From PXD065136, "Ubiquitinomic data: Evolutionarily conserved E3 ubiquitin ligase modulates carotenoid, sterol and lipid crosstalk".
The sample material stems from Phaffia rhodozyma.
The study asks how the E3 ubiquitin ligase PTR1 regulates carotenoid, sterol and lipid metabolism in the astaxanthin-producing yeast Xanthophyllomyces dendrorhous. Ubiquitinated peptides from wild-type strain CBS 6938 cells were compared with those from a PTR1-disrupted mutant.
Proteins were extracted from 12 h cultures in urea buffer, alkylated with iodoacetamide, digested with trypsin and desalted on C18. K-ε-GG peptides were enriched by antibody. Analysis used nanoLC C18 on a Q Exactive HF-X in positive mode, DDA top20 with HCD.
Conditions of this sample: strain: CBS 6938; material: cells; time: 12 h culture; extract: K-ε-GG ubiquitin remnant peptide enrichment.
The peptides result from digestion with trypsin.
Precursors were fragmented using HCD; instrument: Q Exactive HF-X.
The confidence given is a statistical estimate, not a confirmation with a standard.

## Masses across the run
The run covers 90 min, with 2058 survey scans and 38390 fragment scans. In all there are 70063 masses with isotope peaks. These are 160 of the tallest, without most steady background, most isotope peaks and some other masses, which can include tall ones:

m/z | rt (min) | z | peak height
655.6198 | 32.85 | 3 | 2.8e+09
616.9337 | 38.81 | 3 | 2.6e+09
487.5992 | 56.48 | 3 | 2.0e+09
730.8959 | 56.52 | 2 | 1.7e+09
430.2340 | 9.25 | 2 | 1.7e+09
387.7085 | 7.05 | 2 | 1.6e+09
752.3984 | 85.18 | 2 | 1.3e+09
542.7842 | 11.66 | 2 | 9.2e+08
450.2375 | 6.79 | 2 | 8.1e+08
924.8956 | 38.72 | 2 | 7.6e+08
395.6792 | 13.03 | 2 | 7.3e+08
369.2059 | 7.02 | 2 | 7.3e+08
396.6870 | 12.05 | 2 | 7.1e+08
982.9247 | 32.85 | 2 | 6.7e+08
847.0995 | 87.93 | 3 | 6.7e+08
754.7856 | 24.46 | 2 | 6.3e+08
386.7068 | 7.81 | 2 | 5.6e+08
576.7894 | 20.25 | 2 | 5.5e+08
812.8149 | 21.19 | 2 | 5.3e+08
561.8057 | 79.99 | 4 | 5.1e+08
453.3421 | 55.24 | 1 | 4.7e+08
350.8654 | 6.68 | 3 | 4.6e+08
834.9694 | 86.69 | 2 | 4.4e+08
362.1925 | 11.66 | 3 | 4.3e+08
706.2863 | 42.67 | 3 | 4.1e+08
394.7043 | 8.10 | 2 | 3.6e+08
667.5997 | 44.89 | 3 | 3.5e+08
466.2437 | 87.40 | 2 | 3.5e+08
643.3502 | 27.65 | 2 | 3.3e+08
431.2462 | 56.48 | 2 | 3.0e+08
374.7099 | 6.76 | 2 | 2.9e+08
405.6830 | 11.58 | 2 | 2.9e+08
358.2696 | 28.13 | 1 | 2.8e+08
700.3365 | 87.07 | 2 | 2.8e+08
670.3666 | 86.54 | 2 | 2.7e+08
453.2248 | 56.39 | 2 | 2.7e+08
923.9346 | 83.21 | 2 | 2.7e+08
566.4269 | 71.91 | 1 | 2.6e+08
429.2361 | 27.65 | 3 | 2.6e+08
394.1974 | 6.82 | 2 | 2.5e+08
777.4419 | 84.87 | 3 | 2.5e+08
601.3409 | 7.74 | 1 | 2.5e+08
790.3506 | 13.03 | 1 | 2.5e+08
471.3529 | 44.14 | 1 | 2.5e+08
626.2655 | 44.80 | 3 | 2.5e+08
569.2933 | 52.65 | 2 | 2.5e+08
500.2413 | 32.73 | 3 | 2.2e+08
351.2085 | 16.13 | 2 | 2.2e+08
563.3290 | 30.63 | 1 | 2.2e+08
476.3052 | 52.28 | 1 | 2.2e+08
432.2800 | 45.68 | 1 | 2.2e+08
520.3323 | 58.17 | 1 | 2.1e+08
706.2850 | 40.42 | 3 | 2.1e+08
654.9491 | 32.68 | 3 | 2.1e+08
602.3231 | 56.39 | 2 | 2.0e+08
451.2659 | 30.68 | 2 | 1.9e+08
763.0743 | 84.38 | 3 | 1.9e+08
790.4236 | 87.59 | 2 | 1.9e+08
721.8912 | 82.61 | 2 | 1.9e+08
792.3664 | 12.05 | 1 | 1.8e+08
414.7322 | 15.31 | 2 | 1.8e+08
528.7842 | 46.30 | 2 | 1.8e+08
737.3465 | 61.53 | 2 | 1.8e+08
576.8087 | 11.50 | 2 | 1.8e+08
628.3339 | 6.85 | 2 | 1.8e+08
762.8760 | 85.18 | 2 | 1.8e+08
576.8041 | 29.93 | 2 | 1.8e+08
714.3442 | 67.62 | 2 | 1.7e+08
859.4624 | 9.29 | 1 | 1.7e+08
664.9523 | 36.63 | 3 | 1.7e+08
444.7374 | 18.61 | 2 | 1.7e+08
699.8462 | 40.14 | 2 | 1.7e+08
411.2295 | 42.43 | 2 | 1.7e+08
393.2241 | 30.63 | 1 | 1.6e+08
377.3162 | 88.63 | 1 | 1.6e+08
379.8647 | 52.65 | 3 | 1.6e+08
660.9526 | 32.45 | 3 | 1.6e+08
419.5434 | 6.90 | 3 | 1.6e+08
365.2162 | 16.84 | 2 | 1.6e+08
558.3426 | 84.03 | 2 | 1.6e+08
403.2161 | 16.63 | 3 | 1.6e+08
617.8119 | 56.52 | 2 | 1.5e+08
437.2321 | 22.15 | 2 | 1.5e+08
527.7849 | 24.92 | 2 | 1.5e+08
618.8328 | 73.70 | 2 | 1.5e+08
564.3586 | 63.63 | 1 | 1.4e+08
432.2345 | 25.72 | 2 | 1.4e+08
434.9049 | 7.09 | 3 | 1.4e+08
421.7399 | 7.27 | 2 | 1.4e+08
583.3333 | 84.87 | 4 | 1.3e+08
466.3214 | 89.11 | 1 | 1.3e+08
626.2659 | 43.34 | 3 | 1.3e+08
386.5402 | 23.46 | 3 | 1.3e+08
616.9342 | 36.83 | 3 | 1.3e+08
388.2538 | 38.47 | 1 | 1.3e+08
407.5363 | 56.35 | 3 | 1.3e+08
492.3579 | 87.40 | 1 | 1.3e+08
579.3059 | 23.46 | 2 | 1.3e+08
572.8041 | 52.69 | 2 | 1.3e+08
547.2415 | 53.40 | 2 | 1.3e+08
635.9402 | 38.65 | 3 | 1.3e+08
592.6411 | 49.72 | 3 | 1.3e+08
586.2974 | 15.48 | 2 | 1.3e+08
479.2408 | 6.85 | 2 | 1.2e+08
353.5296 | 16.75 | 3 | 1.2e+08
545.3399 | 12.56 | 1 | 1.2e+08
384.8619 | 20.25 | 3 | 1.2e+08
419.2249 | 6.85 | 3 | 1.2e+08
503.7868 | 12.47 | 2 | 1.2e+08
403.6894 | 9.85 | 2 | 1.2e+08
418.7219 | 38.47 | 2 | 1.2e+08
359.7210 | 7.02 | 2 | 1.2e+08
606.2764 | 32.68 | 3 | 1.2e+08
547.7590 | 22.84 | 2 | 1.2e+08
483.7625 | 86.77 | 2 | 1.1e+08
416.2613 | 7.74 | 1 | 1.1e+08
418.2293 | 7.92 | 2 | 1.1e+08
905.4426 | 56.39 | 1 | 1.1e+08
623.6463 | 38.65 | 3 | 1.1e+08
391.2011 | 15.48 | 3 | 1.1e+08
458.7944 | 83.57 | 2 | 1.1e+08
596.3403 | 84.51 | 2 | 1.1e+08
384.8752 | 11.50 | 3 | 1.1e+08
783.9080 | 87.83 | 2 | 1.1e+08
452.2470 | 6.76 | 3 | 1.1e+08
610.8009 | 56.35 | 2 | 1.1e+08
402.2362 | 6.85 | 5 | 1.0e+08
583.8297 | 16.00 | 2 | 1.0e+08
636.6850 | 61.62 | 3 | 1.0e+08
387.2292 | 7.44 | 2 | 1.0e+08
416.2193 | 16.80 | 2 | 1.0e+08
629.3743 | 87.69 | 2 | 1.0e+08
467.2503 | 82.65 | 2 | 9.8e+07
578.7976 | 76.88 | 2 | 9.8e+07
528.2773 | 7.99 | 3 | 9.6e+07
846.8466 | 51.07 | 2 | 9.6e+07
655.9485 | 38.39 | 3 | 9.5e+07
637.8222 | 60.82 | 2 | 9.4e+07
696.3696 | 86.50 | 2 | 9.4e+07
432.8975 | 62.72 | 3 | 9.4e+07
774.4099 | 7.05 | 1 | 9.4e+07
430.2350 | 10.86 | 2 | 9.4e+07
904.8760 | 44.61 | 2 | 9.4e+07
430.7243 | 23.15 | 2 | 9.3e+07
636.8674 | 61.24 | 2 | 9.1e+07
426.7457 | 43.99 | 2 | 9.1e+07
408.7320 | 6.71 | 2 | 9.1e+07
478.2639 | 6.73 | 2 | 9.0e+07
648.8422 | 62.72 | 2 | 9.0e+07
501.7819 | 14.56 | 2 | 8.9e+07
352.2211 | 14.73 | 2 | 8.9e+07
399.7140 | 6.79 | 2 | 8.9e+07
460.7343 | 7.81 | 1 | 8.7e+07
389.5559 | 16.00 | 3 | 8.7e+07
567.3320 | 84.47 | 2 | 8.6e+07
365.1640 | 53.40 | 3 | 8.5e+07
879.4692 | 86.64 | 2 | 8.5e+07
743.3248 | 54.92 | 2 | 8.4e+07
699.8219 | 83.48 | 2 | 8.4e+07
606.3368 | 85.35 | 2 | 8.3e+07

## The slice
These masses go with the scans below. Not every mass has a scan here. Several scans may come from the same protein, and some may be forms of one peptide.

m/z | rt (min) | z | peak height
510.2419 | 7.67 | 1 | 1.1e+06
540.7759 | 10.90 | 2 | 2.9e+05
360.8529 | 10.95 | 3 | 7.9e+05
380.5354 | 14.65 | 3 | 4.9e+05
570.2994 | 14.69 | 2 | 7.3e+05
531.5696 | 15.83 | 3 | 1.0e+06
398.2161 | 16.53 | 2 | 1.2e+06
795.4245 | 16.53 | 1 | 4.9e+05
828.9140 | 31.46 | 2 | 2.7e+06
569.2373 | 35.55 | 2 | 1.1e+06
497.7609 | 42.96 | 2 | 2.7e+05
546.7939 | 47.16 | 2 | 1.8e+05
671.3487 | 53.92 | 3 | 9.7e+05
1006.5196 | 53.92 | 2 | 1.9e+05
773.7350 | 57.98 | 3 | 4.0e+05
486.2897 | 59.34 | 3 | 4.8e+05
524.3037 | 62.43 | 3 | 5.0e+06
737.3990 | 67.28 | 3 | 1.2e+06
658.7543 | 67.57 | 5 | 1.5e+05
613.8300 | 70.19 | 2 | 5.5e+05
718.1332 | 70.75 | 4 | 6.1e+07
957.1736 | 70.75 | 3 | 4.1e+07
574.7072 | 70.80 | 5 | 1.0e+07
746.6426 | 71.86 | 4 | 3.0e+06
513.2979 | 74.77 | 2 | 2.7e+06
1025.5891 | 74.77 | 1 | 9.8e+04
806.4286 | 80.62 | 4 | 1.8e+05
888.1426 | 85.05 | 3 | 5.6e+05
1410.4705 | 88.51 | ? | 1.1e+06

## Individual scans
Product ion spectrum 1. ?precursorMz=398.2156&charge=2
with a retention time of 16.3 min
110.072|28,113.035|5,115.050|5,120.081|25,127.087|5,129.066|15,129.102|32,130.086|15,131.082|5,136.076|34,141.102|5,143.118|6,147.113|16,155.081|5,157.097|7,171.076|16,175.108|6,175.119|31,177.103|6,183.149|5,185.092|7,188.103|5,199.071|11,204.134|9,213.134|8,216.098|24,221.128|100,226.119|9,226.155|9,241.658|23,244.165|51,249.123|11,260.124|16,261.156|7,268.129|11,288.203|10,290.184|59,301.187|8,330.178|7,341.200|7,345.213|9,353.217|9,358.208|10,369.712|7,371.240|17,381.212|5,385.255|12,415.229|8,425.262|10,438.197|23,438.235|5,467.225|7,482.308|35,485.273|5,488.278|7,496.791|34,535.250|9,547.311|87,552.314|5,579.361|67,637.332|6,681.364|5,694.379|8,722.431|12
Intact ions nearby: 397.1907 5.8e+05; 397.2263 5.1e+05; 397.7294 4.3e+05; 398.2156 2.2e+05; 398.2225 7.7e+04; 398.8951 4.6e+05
Suggested sequence: TFTTTPK
Confidence: confident, 99%
Source protein: Transcription initiation factor TFIID, subunit TAF12 (Also component of histone acetyltransferase SAGA) (A0A0F7SX55, Phaffia rhodozyma)
Labelled peaks:
147.113	y1+
244.165	y2+
345.213	y3+
547.311	y5+
694.379	y6+
249.123	b2+
129.102	y1-H2O+
130.086	y1-NH3+
226.155	y2-H2O+
221.128	a2+
120.081	imm F

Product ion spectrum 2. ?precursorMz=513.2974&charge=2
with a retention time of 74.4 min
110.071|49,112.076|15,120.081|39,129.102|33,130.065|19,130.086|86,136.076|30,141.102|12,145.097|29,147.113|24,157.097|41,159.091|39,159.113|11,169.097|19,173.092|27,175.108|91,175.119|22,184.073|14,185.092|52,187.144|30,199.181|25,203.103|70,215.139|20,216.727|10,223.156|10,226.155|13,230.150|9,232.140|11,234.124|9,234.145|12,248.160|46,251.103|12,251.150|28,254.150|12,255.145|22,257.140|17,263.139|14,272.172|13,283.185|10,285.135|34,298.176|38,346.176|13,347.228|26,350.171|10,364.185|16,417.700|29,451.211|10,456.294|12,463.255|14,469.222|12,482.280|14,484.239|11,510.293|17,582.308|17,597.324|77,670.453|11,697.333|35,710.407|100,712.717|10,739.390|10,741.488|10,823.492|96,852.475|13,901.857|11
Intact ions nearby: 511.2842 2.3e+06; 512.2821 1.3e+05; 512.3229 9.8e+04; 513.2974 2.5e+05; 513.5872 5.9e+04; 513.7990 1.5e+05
Suggested sequence: TTLLSYVTK
Confidence: confident, 99%
Source protein: glucan endo-1,3-beta-D-glucosidase (A0A0F7SU62, Phaffia rhodozyma)
Labelled peaks:
147.113	y1+
248.160	y2+
347.228	y3+
510.293	y4+
597.324	y5+
710.407	y6+
823.492	y7+
203.103	b2+
129.102	y1-H2O+
130.086	y1-NH3+
230.150	y2-H2O+
185.092	b2-H2O+
298.176	b3-H2O+
175.108	a2+
187.144	int(TL-CO)
215.139	int(TL)
251.103	int(SY)
263.139	int(YV)
346.176	int(LSY-H2O)
350.171	int(SYV)
364.185	int(LSY)
463.255	int(LSYV)
136.076	imm Y

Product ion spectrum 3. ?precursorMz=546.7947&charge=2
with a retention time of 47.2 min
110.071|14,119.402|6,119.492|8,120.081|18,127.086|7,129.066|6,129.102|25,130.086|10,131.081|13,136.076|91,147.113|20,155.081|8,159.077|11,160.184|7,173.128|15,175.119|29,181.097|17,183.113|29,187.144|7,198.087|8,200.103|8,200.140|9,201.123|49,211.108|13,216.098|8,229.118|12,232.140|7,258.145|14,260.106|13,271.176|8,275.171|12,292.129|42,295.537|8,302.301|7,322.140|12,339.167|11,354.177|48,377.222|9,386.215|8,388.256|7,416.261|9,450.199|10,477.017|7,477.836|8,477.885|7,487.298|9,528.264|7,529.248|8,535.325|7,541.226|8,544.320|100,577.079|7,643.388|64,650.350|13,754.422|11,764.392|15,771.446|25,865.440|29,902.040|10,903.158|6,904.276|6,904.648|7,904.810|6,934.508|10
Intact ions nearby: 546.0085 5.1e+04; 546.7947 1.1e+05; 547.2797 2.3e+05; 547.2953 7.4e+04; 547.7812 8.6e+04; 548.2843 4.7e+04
Suggested sequence: SAYQVGAALGR
Confidence: confident, 99%
Source protein: Vesicle trafficking protein Sec1 (A0A0F7SGT3, Phaffia rhodozyma)
Labelled peaks:
175.119	y1+
232.140	y2+
416.261	y4+
487.298	y5+
544.320	y6+
643.388	y7+
771.446	y8+
934.508	y9+
159.077	b2+
322.140	b3+
450.199	b4+
754.422	y8-NH3+
131.081	a2+
200.103	int(GAA)
136.076	imm Y

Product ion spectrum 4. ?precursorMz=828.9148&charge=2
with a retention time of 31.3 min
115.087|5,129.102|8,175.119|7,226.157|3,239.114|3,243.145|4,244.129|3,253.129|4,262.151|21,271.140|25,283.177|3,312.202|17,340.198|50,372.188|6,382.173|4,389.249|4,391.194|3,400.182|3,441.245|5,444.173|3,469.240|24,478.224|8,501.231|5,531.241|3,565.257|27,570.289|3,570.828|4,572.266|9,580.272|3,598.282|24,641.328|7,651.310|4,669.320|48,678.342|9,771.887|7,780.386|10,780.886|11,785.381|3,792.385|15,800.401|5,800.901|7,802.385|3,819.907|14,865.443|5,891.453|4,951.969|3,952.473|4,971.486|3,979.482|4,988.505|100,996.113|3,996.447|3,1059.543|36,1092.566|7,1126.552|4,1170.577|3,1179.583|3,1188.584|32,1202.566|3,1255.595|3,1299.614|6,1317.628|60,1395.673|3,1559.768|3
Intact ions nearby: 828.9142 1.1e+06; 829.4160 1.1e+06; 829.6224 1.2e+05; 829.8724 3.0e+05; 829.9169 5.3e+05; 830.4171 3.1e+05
Suggested sequence: PK[GG]EEAPVNISSESR
Confidence: confident, 99%
Source protein: 40S ribosomal protein S3 (A0A0F7SFI7, Phaffia rhodozyma)
Labelled peaks:
175.119	y1+
262.151	y2+
391.194	y3+
478.224	y4+
565.257	y5+
678.342	y6+
792.385	y7+
891.453	y8+
988.505	y9+
1059.543	y10+
1188.584	y11+
1317.628	y12+
1559.768	y13+
780.386	y13++
340.198	b2+
469.240	b3+
598.282	b4+
669.320	b5+
865.443	b7+
979.482	b8+
1092.566	b9+
1395.673	b12+
971.486	y9-NH3+
1170.577	y11-H2O+
1299.614	y12-H2O+
580.272	b4-H2O+
651.310	b5-H2O+
312.202	a2+
441.245	a3+
570.289	a4+
641.328	a5+
819.907	p-H2O++
372.188	int(K[GG]E)
501.231	int(K[GG]EE)
572.266	int(K[GG]EEA)
780.886	y13++ 13C

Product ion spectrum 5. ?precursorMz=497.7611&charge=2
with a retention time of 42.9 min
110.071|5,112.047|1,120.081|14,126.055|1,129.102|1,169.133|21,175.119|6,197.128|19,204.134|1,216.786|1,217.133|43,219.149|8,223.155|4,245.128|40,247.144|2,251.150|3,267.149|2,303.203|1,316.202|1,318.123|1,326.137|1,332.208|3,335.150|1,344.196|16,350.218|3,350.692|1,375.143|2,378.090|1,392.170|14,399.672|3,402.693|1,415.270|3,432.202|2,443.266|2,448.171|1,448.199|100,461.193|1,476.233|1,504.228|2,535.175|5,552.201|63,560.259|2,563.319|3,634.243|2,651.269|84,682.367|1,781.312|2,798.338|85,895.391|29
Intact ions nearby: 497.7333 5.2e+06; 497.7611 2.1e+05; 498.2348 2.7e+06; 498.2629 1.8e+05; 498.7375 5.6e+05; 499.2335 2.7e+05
Suggested sequence: FFHPYVGK
Confidence: probable, 90%
Source protein: Predicted Zn-dependent hydrolase (Beta-lactamase superfamily) (A0A0F7SME0, Phaffia rhodozyma)
Labelled peaks:
204.134	y2+
303.203	y3+
563.319	y5+
350.692	y6++
432.202	b3+
129.102	y1-H2O+
267.149	a2+
110.071	imm H
120.081	imm F
Probably mixed in: VPFVC[Carbamidomethyl]GC[Carbamidomethyl]R, 2+, precursor 497.73. Ions: y1+ 175.119, b2+ 197.128, y2+ 335.150, b3+ 344.196, y3+ 392.170, b4+ 443.266, y4+ 552.201, y5+ 651.269, y6+ 798.338, y7+ 895.391

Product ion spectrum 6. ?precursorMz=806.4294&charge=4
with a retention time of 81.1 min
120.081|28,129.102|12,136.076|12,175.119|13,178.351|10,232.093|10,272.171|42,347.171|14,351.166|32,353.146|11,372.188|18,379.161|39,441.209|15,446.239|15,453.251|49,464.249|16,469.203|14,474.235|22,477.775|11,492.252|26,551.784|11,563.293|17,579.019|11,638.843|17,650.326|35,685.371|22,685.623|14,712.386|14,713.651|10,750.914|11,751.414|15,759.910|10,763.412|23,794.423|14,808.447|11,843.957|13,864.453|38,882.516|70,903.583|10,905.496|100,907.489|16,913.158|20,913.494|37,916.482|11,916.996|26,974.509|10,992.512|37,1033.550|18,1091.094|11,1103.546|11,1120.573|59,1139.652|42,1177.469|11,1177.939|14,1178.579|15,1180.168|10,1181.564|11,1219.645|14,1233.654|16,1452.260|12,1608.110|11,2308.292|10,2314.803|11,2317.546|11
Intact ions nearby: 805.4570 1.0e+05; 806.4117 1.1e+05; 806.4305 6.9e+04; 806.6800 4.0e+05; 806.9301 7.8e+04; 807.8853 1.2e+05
Suggested sequence: SGVGANPPNIHPLHPSFPLASVQPPHTLGQR
Confidence: probable, 90%
Source protein: Vesicle trafficking protein Sec1 (A0A0F7SGT3, Phaffia rhodozyma)
Labelled peaks:
175.119	y1+
808.447	y7+
905.496	y8+
453.251	y8++
1033.550	y9+
1219.645	y11+
750.914	y14++
916.482	y17++
913.158	y25+++
372.188	b5+
907.489	y17-H2O++
469.203	b6-NH3+
1452.260	b29-NH3++
120.081	imm F
751.414	y14++ 13C
913.494	y25+++ 13C

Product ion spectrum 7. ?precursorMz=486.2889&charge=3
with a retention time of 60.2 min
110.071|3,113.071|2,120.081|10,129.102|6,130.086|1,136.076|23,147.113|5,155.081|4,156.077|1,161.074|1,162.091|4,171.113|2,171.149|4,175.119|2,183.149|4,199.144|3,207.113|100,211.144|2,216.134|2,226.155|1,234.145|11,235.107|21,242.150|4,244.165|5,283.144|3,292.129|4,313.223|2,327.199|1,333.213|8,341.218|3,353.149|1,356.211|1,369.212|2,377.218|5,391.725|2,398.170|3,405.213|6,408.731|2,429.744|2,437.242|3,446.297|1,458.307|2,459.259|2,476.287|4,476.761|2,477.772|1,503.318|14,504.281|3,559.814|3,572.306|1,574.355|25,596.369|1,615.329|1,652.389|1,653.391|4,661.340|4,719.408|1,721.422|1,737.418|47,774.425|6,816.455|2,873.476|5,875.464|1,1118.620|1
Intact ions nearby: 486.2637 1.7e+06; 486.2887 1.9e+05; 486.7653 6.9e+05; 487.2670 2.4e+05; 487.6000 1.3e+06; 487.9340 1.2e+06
Suggested sequence: KPLPDAVHILEPK
Confidence: probable, 90%
Source protein: 40S ribosomal protein S3 (A0A0F7SFI7, Phaffia rhodozyma)
Labelled peaks:
147.113	y1+
244.165	y2+
1118.620	y10+
559.814	y10++
226.155	b2+
721.422	b7+
429.744	b8++
129.102	y1-H2O+
130.086	y1-NH3+
719.408	y6-NH3+
477.772	b9-NH3++
110.071	imm H
Probably mixed in: SFYAGLVSK, 2+, precursor 486.26. Ions: y2+ 234.145, b2+ 235.107, y3+ 333.213, b3+ 398.170, y4+ 446.297, y5+ 503.318, y6+ 574.355, y7+ 737.418

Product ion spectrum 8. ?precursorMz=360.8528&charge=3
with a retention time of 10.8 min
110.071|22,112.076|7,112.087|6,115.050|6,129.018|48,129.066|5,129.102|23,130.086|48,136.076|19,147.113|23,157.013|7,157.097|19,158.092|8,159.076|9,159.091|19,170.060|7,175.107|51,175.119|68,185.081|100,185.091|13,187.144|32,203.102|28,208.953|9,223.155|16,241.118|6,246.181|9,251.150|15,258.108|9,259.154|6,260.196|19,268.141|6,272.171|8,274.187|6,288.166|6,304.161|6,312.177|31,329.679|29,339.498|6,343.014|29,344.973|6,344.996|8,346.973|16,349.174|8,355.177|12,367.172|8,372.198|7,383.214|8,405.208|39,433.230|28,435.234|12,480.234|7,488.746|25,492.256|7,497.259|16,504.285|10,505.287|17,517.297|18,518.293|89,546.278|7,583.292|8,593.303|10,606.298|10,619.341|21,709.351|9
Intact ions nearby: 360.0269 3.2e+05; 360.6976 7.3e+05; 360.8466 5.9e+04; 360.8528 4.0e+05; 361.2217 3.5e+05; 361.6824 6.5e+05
Suggested sequence: SQRPNWHR
Confidence: confident, 99%
Source protein: Vesicle trafficking protein Sec1 (A0A0F7SGT3, Phaffia rhodozyma)
Labelled peaks:
175.119	y1+
312.177	y2+
709.351	y5+
355.177	y5++
433.230	y6++
497.259	y7++
372.198	b3+
583.292	b5+
158.092	y1-NH3+
241.118	y3-NH3++
488.746	y7-NH3++
110.071	imm H
112.087	imm R-NH3
159.091	imm W

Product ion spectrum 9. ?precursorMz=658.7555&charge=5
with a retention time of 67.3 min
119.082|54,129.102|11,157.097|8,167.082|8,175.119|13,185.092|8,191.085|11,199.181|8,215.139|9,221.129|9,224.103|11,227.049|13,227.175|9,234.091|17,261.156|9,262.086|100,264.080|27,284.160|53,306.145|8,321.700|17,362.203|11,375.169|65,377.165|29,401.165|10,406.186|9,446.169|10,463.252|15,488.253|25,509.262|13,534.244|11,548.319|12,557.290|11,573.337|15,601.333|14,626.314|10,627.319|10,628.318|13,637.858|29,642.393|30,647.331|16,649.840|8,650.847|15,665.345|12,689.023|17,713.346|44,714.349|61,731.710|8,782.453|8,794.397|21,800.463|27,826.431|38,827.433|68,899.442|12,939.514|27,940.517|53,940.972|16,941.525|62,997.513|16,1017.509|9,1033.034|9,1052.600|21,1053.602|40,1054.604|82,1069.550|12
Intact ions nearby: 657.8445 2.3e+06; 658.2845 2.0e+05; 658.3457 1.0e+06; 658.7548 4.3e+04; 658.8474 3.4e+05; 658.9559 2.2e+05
Suggested sequence: TTASPHPNPHGARPTLSTGLAAGPSLGTPSLVAR
Confidence: possible, 60%
Source protein: Transcription initiation factor TFIID, subunit TAF12 (Also component of histone acetyltransferase SAGA) (A0A0F7SX55, Phaffia rhodozyma), if the peptide is right
Labelled peaks:
175.119	y1+
642.393	y6+
321.700	y6++
800.463	y8+
940.972	b19++
997.513	b20++
665.345	b20+++
1033.034	b21++
689.023	b21+++
731.710	b23+++
782.453	y8-H2O+
1052.600	y22-H2O++
185.092	b2-H2O+
Probably mixed in: MSDGMFLQAC[Carbamidomethyl]R, 2+, precursor 658.28. Ions: y3+ 406.186, y4+ 534.244, y5+ 647.331, y6+ 794.397

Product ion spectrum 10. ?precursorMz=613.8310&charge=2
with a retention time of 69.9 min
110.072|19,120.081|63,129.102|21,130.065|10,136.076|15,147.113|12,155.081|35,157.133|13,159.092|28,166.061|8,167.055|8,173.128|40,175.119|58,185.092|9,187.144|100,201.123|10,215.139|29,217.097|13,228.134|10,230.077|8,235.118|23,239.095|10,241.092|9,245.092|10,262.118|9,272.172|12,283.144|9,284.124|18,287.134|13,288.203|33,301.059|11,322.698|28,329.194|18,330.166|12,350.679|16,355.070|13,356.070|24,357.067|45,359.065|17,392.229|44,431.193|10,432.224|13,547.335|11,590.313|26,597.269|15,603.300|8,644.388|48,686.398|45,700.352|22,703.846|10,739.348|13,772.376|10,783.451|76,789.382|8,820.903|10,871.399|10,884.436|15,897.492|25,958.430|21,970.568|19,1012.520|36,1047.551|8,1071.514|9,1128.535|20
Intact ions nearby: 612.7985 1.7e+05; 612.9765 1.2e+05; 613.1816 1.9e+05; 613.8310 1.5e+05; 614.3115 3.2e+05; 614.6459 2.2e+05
Suggested sequence: TLDNPPFLGPR
Confidence: confident, 99%
Source protein: Predicted Zn-dependent hydrolase (Beta-lactamase superfamily) (A0A0F7SME0, Phaffia rhodozyma)
Labelled peaks:
175.119	y1+
272.172	y2+
329.194	y3+
686.398	y6+
783.451	y7+
392.229	y7++
897.492	y8+
1012.520	y9+
215.139	b2+
330.166	b3+
187.144	a2+
120.081	imm F

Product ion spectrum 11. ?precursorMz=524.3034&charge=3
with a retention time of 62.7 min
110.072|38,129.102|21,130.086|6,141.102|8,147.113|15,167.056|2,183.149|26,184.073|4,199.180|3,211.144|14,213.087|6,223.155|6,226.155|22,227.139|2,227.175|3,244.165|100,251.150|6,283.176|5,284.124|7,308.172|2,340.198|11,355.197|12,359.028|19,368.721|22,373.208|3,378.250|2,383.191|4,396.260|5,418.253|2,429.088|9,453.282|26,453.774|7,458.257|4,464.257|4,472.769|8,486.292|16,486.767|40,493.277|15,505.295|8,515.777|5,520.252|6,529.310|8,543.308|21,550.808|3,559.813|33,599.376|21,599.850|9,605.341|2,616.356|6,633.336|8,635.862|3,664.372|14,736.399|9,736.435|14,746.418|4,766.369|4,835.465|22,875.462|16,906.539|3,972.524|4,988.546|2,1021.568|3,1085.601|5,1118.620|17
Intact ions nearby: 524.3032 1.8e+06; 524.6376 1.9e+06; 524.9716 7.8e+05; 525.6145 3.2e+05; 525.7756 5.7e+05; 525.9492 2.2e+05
Against scan 7, this peptide measures about 114.04 Da heavier. Shared peaks include scan 7's y1+, y2+, y10+ and y10++. Shifted by that mass, divided by the ion's charge: scan 7's b2+ to 340.198, b7+ to 835.465, b8++ to 486.767.
Suggested sequence: K[GG]PLPDAVHILEPK
Confidence: confident, 98%
Source protein: 40S ribosomal protein S3 (A0A0F7SFI7, Phaffia rhodozyma)
Labelled peaks:
147.113	y1+
244.165	y2+
373.208	y3+
486.292	y4+
599.376	y5+
736.435	y6+
368.721	y6++
418.253	y7++
906.539	y8+
453.774	y8++
1021.568	y9+
1118.620	y10+
559.813	y10++
616.356	y11++
340.198	b2+
453.282	b3+
736.399	b6+
835.465	b7+
972.524	b8+
486.767	b8++
1085.601	b9+
543.308	b9++
599.850	b10++
664.372	b11++
129.102	y1-H2O+
130.086	y1-NH3+
226.155	y2-H2O+
227.139	y2-NH3+
355.197	y3-H2O+
550.808	y10-H2O++
183.149	int(PL-CO)
199.180	int(IL-CO)
211.144	int(PL)
213.087	int(PD)
223.155	int(HI-CO)
227.175	int(IL)
251.150	int(HI)
284.124	int(PDA)
308.172	int(AVH)
383.191	int(PDAV)
493.277	int(HILE)
520.252	int(PDAVH)
633.336	int(PDAVHI)
110.072	imm H

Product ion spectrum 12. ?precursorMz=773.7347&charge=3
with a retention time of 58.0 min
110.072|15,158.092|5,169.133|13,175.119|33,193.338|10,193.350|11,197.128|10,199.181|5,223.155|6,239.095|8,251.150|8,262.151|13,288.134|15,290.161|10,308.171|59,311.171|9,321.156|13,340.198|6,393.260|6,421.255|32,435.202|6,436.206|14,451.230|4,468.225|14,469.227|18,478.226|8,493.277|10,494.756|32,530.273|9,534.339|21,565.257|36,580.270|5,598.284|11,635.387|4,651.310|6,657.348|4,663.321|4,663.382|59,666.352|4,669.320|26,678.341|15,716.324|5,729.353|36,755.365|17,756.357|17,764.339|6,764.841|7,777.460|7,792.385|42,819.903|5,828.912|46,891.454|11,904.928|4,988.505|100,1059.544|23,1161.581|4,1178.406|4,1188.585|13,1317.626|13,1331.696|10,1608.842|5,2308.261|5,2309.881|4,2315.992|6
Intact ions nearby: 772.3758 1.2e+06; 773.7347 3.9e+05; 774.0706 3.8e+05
Against scan 4, this peptide measures about 662.37 Da heavier. Shared peaks include scan 4's y5+, y6+, y7+, y8+, y9+, y10+, y11+ and y12+. Shifted by that mass: that scan's b5+ to 1331.696 (b11+ here).
Suggested sequence: AVHILEPK[GG]EEAPVNISSESR
Confidence: confident, 99%
Source protein: 40S ribosomal protein S3 (A0A0F7SFI7, Phaffia rhodozyma)
Labelled peaks:
175.119	y1+
262.151	y2+
478.226	y4+
565.257	y5+
678.341	y6+
792.385	y7+
891.454	y8+
988.505	y9+
494.756	y9++
1059.544	y10+
530.273	y10++
1188.585	y11+
1317.626	y12+
828.912	y14++
308.171	b3+
421.255	b4+
534.339	b5+
663.382	b6+
1331.696	b11+
666.352	b11++
158.092	y1-NH3+
819.903	y14-H2O++
290.161	b3-H2O+
493.277	b8-NH3++
657.348	b11-H2O++
393.260	a4+
635.387	a6+
169.133	int(PV-CO)
197.128	int(PV)
223.155	int(HI-CO)
251.150	int(HI)
311.171	int(PVN)
340.198	int(PK[GG])
598.284	int(EPK[GG]E)
669.320	int(PK[GG]EEA)
110.072	imm H

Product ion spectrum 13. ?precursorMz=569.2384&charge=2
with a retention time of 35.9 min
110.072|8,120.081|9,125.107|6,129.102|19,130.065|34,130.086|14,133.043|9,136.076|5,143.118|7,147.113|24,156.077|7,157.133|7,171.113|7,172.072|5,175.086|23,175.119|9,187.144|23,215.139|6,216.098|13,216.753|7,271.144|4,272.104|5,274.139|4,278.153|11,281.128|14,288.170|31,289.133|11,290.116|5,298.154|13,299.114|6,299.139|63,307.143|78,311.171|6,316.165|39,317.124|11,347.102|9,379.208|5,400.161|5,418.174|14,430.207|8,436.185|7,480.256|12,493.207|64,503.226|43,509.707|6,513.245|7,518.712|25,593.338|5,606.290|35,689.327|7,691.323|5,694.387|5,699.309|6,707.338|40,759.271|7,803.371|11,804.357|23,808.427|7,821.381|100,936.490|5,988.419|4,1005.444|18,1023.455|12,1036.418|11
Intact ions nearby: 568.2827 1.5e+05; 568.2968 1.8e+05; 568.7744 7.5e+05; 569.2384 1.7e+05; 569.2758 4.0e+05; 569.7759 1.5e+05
Suggested sequence: unidentified

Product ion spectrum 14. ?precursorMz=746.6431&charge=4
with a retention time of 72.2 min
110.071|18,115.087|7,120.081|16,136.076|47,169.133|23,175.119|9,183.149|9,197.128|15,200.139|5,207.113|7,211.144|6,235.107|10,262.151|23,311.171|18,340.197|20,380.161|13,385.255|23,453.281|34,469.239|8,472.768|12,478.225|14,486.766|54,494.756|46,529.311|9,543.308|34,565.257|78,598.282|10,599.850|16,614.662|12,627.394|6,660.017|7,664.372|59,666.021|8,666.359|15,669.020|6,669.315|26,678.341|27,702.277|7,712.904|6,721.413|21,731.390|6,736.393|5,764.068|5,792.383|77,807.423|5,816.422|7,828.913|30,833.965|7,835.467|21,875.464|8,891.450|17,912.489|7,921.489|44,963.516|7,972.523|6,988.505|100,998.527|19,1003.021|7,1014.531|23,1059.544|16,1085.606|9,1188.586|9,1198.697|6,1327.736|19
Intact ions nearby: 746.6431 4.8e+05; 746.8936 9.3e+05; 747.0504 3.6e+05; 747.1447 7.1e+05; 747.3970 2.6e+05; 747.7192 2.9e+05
Suggested sequence: K[GG]PLPDAVHILEPK[GG]EEAPVNISSESR
Confidence: possible, 45%
Source protein: 40S ribosomal protein S3 (A0A0F7SFI7, Phaffia rhodozyma), if the peptide is right
Labelled peaks:
175.119	y1+
262.151	y2+
478.225	y4+
565.257	y5+
678.341	y6+
792.383	y7+
891.450	y8+
988.505	y9+
494.756	y9++
1059.544	y10+
1188.586	y11+
828.913	y14++
340.197	b2+
453.281	b3+
736.393	b6+
835.467	b7+
972.523	b8+
486.766	b8++
1085.606	b9+
543.308	b9++
1198.697	b10+
599.850	b10++
1327.736	b11+
664.372	b11++
712.904	b12++
833.965	b13++
998.527	b16++
666.021	b16+++
731.390	b18+++
169.133	int(PV-CO)
183.149	int(PL-CO)
197.128	int(PV)
211.144	int(PL)
311.171	int(PVN)
469.239	int(EPK[GG])
598.282	int(EPK[GG]E)
669.315	int(PK[GG]EEA)
110.071	imm H
666.359	b16+++ 13C

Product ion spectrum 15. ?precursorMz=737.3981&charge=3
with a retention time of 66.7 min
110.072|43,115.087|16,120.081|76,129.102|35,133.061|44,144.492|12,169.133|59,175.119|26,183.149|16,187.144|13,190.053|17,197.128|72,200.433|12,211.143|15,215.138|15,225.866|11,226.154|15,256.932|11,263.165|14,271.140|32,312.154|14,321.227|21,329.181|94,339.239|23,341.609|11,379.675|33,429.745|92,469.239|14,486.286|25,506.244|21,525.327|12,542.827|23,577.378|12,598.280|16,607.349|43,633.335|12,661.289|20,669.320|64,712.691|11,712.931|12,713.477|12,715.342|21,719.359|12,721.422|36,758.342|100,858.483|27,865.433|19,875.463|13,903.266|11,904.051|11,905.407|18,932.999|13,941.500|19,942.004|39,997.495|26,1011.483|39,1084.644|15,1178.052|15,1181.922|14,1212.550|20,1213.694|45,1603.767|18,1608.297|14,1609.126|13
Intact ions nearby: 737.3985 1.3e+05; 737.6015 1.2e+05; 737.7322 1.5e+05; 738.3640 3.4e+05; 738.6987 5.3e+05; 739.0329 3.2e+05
Against scan 7, this peptide measures about 753.33 Da heavier. The peaks in common include that scan's b2+, b7+ and b8++. Shifted by that mass: scan 7's y2+ to 997.495 (y8+ here).
Suggested sequence: KPLPDAVHILEPK[GG]EEAPVN
Confidence: confident, 99%
Source protein: 40S ribosomal protein S3 (A0A0F7SFI7, Phaffia rhodozyma)
Labelled peaks:
133.061	y1+
329.181	y3+
997.495	y8+
226.154	b2+
339.239	b3+
721.422	b7+
858.483	b8+
429.745	b8++
486.286	b9++
1084.644	b10+
542.827	b10++
1213.694	b11+
607.349	b11++
941.500	b16++
312.154	y3-NH3+
321.227	b3-H2O+
932.999	b16-NH3++
469.239	int(EPK[GG])
598.280	int(EPK[GG]E)
633.335	int(PDAVHI)
669.320	int(PK[GG]EEA)
110.072	imm H
942.004	b16++ 13C

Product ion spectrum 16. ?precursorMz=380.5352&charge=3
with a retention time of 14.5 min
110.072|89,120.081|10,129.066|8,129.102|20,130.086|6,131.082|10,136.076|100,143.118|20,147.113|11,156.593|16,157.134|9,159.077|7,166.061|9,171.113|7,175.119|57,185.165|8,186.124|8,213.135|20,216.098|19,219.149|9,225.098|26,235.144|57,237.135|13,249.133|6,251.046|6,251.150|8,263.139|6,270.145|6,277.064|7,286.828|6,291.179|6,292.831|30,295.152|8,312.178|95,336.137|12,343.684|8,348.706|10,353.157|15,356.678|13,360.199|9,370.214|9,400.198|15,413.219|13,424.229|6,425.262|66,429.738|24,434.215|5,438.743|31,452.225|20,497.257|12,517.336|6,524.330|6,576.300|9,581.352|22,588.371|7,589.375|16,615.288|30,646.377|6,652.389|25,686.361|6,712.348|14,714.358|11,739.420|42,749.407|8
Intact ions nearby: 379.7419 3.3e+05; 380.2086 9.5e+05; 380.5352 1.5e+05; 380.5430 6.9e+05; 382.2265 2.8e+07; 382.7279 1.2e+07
Suggested sequence: TNVLSQHANR
Confidence: confident, 99%
Source protein: Transcription initiation factor TFIID, subunit TAF12 (Also component of histone acetyltransferase SAGA) (A0A0F7SX55, Phaffia rhodozyma)
Labelled peaks:
175.119	y1+
360.199	y3+
497.257	y4+
249.133	y4++
712.348	y6+
356.678	y6++
413.219	y7++
216.098	b2+
110.072	imm H
Probably mixed in: YVHSAGVIHR, 3+, precursor 380.21. Ions: b2+ 263.139, y2+ 312.178, b3+ 400.198, y3+ 425.262, y4+ 524.330, y5+ 581.352, b6+ 615.288, y6+ 652.389, b7+ 714.358, y7+ 739.420

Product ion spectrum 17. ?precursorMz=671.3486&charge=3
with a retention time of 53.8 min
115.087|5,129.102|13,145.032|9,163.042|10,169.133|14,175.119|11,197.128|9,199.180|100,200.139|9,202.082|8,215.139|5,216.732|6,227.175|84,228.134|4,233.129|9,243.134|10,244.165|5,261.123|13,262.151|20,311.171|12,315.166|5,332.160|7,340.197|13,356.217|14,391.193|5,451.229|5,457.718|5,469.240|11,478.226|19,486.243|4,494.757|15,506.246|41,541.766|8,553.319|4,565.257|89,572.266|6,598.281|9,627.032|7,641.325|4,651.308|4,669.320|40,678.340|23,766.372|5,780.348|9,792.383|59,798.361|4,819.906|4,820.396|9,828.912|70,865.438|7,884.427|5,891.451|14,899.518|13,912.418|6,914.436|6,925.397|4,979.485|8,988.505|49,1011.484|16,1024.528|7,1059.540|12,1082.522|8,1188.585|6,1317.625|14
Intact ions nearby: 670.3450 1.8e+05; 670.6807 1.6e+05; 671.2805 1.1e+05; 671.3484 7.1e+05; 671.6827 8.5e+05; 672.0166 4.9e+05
Against scan 12, the neutral mass is about 307.16 Da lighter. Shared peaks include scan 12's y7+, y8+, y9+, y9++, y10+, y11+, y12+ and y14++. Moved by the same mass: that scan's b5+ to 227.175 (b2+ here), b6+ to 356.217 (b3+ here), b11+ to 1024.528 (b8+ here).
Suggested sequence: ILEPK[GG]EEAPVNISSESR
Confidence: confident, 99%
Source protein: 40S ribosomal protein S3 (A0A0F7SFI7, Phaffia rhodozyma)
Labelled peaks:
175.119	y1+
262.151	y2+
391.193	y3+
478.226	y4+
565.257	y5+
678.340	y6+
792.383	y7+
891.451	y8+
988.505	y9+
494.757	y9++
1059.540	y10+
1188.585	y11+
1317.625	y12+
828.912	y14++
227.175	b2+
356.217	b3+
1024.528	b8+
486.243	y9-NH3++
819.906	y14-H2O++
820.396	y14-NH3++
884.427	y15-H2O++
199.180	a2+
169.133	int(PV-CO)
197.128	int(PV)
200.139	int(NI-CO)
215.139	int(LE-CO)
228.134	int(NI)
243.134	int(LE)
311.171	int(PVN)
315.166	int(NIS)
340.197	int(PK[GG])
451.229	int(EPK[GG]-H2O)
469.240	int(EPK[GG])
572.266	int(K[GG]EEA)
598.281	int(EPK[GG]E)
669.320	int(PK[GG]EEA)
766.372	int(PK[GG]EEAP)

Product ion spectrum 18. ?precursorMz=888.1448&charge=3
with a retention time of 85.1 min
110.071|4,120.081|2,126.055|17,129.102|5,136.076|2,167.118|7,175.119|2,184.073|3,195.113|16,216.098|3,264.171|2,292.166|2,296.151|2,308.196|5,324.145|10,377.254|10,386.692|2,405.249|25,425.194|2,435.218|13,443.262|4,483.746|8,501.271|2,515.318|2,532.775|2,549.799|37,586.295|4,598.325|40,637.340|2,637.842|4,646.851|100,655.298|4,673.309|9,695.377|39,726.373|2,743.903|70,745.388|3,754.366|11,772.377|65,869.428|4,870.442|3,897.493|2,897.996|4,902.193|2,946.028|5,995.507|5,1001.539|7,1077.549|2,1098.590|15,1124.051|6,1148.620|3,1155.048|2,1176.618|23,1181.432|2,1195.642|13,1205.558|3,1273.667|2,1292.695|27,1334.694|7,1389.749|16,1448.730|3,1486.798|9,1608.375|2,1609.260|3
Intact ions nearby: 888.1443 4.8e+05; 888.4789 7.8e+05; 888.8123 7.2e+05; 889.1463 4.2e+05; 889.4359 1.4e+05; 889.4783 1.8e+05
Suggested sequence: HWTTFVPPPLPPPPPPVAAASVSGSR
Confidence: confident, 99%
Source protein: Vesicle trafficking protein Sec1 (A0A0F7SGT3, Phaffia rhodozyma)
Labelled peaks:
175.119	y1+
1001.539	y11+
501.271	y11++
1098.590	y12+
549.799	y12++
1195.642	y13+
598.325	y13++
1292.695	y14+
646.851	y14++
1389.749	y15+
695.377	y15++
1486.798	y16+
743.903	y16++
897.493	y19++
946.028	y20++
324.145	b2+
425.194	b3+
673.309	b5+
772.377	b6+
386.692	b6++
869.428	b7+
435.218	b7++
483.746	b8++
1176.618	b10+
1273.667	b11+
637.340	b11++
637.842	y14-H2O++
655.298	b5-H2O+
754.366	b6-H2O+
296.151	a2+
1148.620	a10+
167.118	int(PP-CO)
195.113	int(PP)
292.166	int(PPP)
308.196	int(PPL)
405.249	int(PPPL)
110.071	imm H
120.081	imm F
897.996	y19++ 13C

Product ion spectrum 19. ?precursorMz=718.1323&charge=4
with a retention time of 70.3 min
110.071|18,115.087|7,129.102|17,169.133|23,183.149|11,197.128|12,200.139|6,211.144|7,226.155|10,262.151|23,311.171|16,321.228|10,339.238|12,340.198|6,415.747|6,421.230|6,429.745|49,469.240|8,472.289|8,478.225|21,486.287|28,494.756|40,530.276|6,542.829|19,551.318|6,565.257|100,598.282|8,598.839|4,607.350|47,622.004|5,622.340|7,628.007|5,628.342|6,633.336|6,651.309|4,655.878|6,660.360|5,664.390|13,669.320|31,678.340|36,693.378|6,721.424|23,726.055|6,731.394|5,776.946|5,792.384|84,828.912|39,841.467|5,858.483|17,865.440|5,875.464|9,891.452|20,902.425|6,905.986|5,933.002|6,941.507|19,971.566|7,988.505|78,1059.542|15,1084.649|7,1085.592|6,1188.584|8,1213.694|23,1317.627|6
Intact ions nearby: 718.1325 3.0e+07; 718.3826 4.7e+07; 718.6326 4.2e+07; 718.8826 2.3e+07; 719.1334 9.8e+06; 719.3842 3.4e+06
Compared with scan 12, the neutral mass is about 550.32 Da heavier. Recurring here: that scan's y8+, y9+, y9++, y10+, y10++, y11+, y12+ and y14++. Shifted by that mass, divided by the ion's charge: scan 12's b3+ to 858.483 (b8+ here), b4+ to 971.566 (b9+ here), b5+ to 1084.649 (b10+ here), b6+ to 1213.694 (b11+ here), b11++ to 941.507 (b16++ here).
Suggested sequence: KPLPDAVHILEPK[GG]EEAPVNISSESR
Confidence: confident, 99%
Source protein: 40S ribosomal protein S3 (A0A0F7SFI7, Phaffia rhodozyma)
Labelled peaks:
262.151	y2+
478.225	y4+
565.257	y5+
678.340	y6+
792.384	y7+
891.452	y8+
988.505	y9+
494.756	y9++
1059.542	y10+
530.276	y10++
1188.584	y11+
1317.627	y12+
828.912	y14++
226.155	b2+
339.238	b3+
551.318	b5+
721.424	b7+
858.483	b8+
429.745	b8++
971.566	b9+
486.287	b9++
1084.649	b10+
542.829	b10++
1213.694	b11+
607.350	b11++
655.878	b12++
776.946	b13++
841.467	b14++
905.986	b15++
941.507	b16++
628.007	b16+++
660.360	b17+++
693.378	b18+++
731.394	b19+++
321.228	b3-H2O+
421.230	b8-NH3++
598.839	b11-NH3++
933.002	b16-NH3++
169.133	int(PV-CO)
183.149	int(PL-CO)
197.128	int(PV)
211.144	int(PL)
311.171	int(PVN)
340.198	int(PK[GG])
469.240	int(EPK[GG])
598.282	int(EPK[GG]E)
633.336	int(PDAVHI)
669.320	int(PK[GG]EEA)
110.071	imm H
628.342	b16+++ 13C

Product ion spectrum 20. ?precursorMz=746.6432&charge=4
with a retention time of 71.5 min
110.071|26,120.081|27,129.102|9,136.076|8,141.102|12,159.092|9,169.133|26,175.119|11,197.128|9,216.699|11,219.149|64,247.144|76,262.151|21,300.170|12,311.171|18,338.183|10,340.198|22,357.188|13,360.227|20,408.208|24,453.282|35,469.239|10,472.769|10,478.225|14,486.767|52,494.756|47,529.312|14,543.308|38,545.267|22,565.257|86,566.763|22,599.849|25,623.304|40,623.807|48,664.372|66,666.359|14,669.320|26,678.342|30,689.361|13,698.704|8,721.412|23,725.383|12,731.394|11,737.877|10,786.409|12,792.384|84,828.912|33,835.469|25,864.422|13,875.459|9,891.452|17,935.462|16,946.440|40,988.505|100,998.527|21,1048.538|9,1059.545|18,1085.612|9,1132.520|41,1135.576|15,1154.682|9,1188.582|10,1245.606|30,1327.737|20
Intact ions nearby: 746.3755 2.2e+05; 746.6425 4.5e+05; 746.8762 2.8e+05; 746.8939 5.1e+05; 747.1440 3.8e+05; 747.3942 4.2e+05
Suggested sequence: K[GG]PLPDAVHILEPK[GG]EEAPVNISSESR
Confidence: unlikely, 35%
Source protein: 40S ribosomal protein S3 (A0A0F7SFI7, Phaffia rhodozyma), if the peptide is right
Labelled peaks:
175.119	y1+
262.151	y2+
478.225	y4+
565.257	y5+
678.342	y6+
792.384	y7+
891.452	y8+
988.505	y9+
494.756	y9++
1059.545	y10+
1188.582	y11+
828.912	y14++
340.198	b2+
453.282	b3+
835.469	b7+
486.767	b8++
1085.612	b9+
543.308	b9++
599.849	b10++
1327.737	b11+
664.372	b11++
998.527	b16++
731.394	b18+++
169.133	int(PV-CO)
197.128	int(PV)
311.171	int(PVN)
469.239	int(EPK[GG])
669.320	int(PK[GG]EEA)
110.071	imm H

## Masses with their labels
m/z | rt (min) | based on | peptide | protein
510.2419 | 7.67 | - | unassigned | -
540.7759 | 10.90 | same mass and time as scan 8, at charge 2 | SQRPNWHR | Vesicle trafficking protein Sec1 (A0A0F7SGT3)
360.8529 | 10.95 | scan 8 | SQRPNWHR | Vesicle trafficking protein Sec1 (A0A0F7SGT3)
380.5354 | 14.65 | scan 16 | TNVLSQHANR | Transcription initiation factor TFIID, subunit TAF12 (Also component of histone acetyltransferase SAGA) (A0A0F7SX55)
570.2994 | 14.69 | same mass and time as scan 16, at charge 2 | TNVLSQHANR | Transcription initiation factor TFIID, subunit TAF12 (Also component of histone acetyltransferase SAGA) (A0A0F7SX55)
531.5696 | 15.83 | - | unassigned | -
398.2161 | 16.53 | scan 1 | TFTTTPK | Transcription initiation factor TFIID, subunit TAF12 (Also component of histone acetyltransferase SAGA) (A0A0F7SX55)
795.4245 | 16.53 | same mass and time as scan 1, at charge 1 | TFTTTPK | Transcription initiation factor TFIID, subunit TAF12 (Also component of histone acetyltransferase SAGA) (A0A0F7SX55)
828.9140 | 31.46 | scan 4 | PK[GG]EEAPVNISSESR | 40S ribosomal protein S3 (A0A0F7SFI7)
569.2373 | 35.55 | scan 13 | unassigned | -
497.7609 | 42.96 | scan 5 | FFHPYVGK | Predicted Zn-dependent hydrolase (Beta-lactamase superfamily) (A0A0F7SME0)
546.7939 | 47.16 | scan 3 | SAYQVGAALGR | Vesicle trafficking protein Sec1 (A0A0F7SGT3)
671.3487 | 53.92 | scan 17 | ILEPK[GG]EEAPVNISSESR | 40S ribosomal protein S3 (A0A0F7SFI7)
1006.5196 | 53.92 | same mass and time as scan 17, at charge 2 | ILEPK[GG]EEAPVNISSESR | 40S ribosomal protein S3 (A0A0F7SFI7)
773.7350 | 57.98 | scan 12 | AVHILEPK[GG]EEAPVNISSESR | 40S ribosomal protein S3 (A0A0F7SFI7)
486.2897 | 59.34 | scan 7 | KPLPDAVHILEPK | 40S ribosomal protein S3 (A0A0F7SFI7)
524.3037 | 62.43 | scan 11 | K[GG]PLPDAVHILEPK | 40S ribosomal protein S3 (A0A0F7SFI7)
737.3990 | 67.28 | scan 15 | KPLPDAVHILEPK[GG]EEAPVN | 40S ribosomal protein S3 (A0A0F7SFI7)
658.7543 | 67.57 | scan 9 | TTASPHPNPHGARPTLSTGLAAGPSLGTPSLVAR (uncertain) | Transcription initiation factor TFIID, subunit TAF12 (Also component of histone acetyltransferase SAGA) (A0A0F7SX55), if the peptide is right
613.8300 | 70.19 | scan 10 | TLDNPPFLGPR | Predicted Zn-dependent hydrolase (Beta-lactamase superfamily) (A0A0F7SME0)
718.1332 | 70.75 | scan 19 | KPLPDAVHILEPK[GG]EEAPVNISSESR | 40S ribosomal protein S3 (A0A0F7SFI7)
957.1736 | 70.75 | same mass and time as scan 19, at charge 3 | KPLPDAVHILEPK[GG]EEAPVNISSESR | 40S ribosomal protein S3 (A0A0F7SFI7)
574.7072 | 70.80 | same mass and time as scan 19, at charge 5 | KPLPDAVHILEPK[GG]EEAPVNISSESR | 40S ribosomal protein S3 (A0A0F7SFI7)
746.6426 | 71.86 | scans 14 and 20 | K[GG]PLPDAVHILEPK[GG]EEAPVNISSESR (only a guess) | 40S ribosomal protein S3 (A0A0F7SFI7), if the peptide is right
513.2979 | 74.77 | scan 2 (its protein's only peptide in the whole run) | TTLLSYVTK | glucan endo-1,3-beta-D-glucosidase (A0A0F7SU62) (rests on one peptide)
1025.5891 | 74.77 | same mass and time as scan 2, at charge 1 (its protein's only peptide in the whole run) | TTLLSYVTK | glucan endo-1,3-beta-D-glucosidase (A0A0F7SU62) (rests on one peptide)
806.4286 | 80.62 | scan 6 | SGVGANPPNIHPLHPSFPLASVQPPHTLGQR | Vesicle trafficking protein Sec1 (A0A0F7SGT3)
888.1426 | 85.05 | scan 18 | HWTTFVPPPLPPPPPPVAAASVSGSR | Vesicle trafficking protein Sec1 (A0A0F7SGT3)
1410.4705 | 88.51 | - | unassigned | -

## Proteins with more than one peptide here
- Scans 1 and 16: 2 peptides of Transcription initiation factor TFIID, subunit TAF12 (Also component of histone acetyltransferase SAGA) (A0A0F7SX55, Phaffia rhodozyma). These scans cover residues 201-207 and 563-572 of its 653 residues. Scan 9 may belong here too.
- Scans 3, 6, 8 and 18: 4 peptides of Vesicle trafficking protein Sec1 (A0A0F7SGT3, Phaffia rhodozyma). These scans cover residues 602-609, 641-651, 676-706 and 715-740 of its 806 residues.
- Scans 4, 7, 11, 12, 15, 17 and 19: 6 peptides of 40S ribosomal protein S3 (A0A0F7SFI7, Phaffia rhodozyma). These scans cover residues 206-230 of its 267 residues. Scans 14 and 20 may belong here too.
- Scans 5 and 10: 2 peptides of Predicted Zn-dependent hydrolase (Beta-lactamase superfamily) (A0A0F7SME0, Phaffia rhodozyma). These scans cover residues 4-11 and 186-196 of its 486 residues.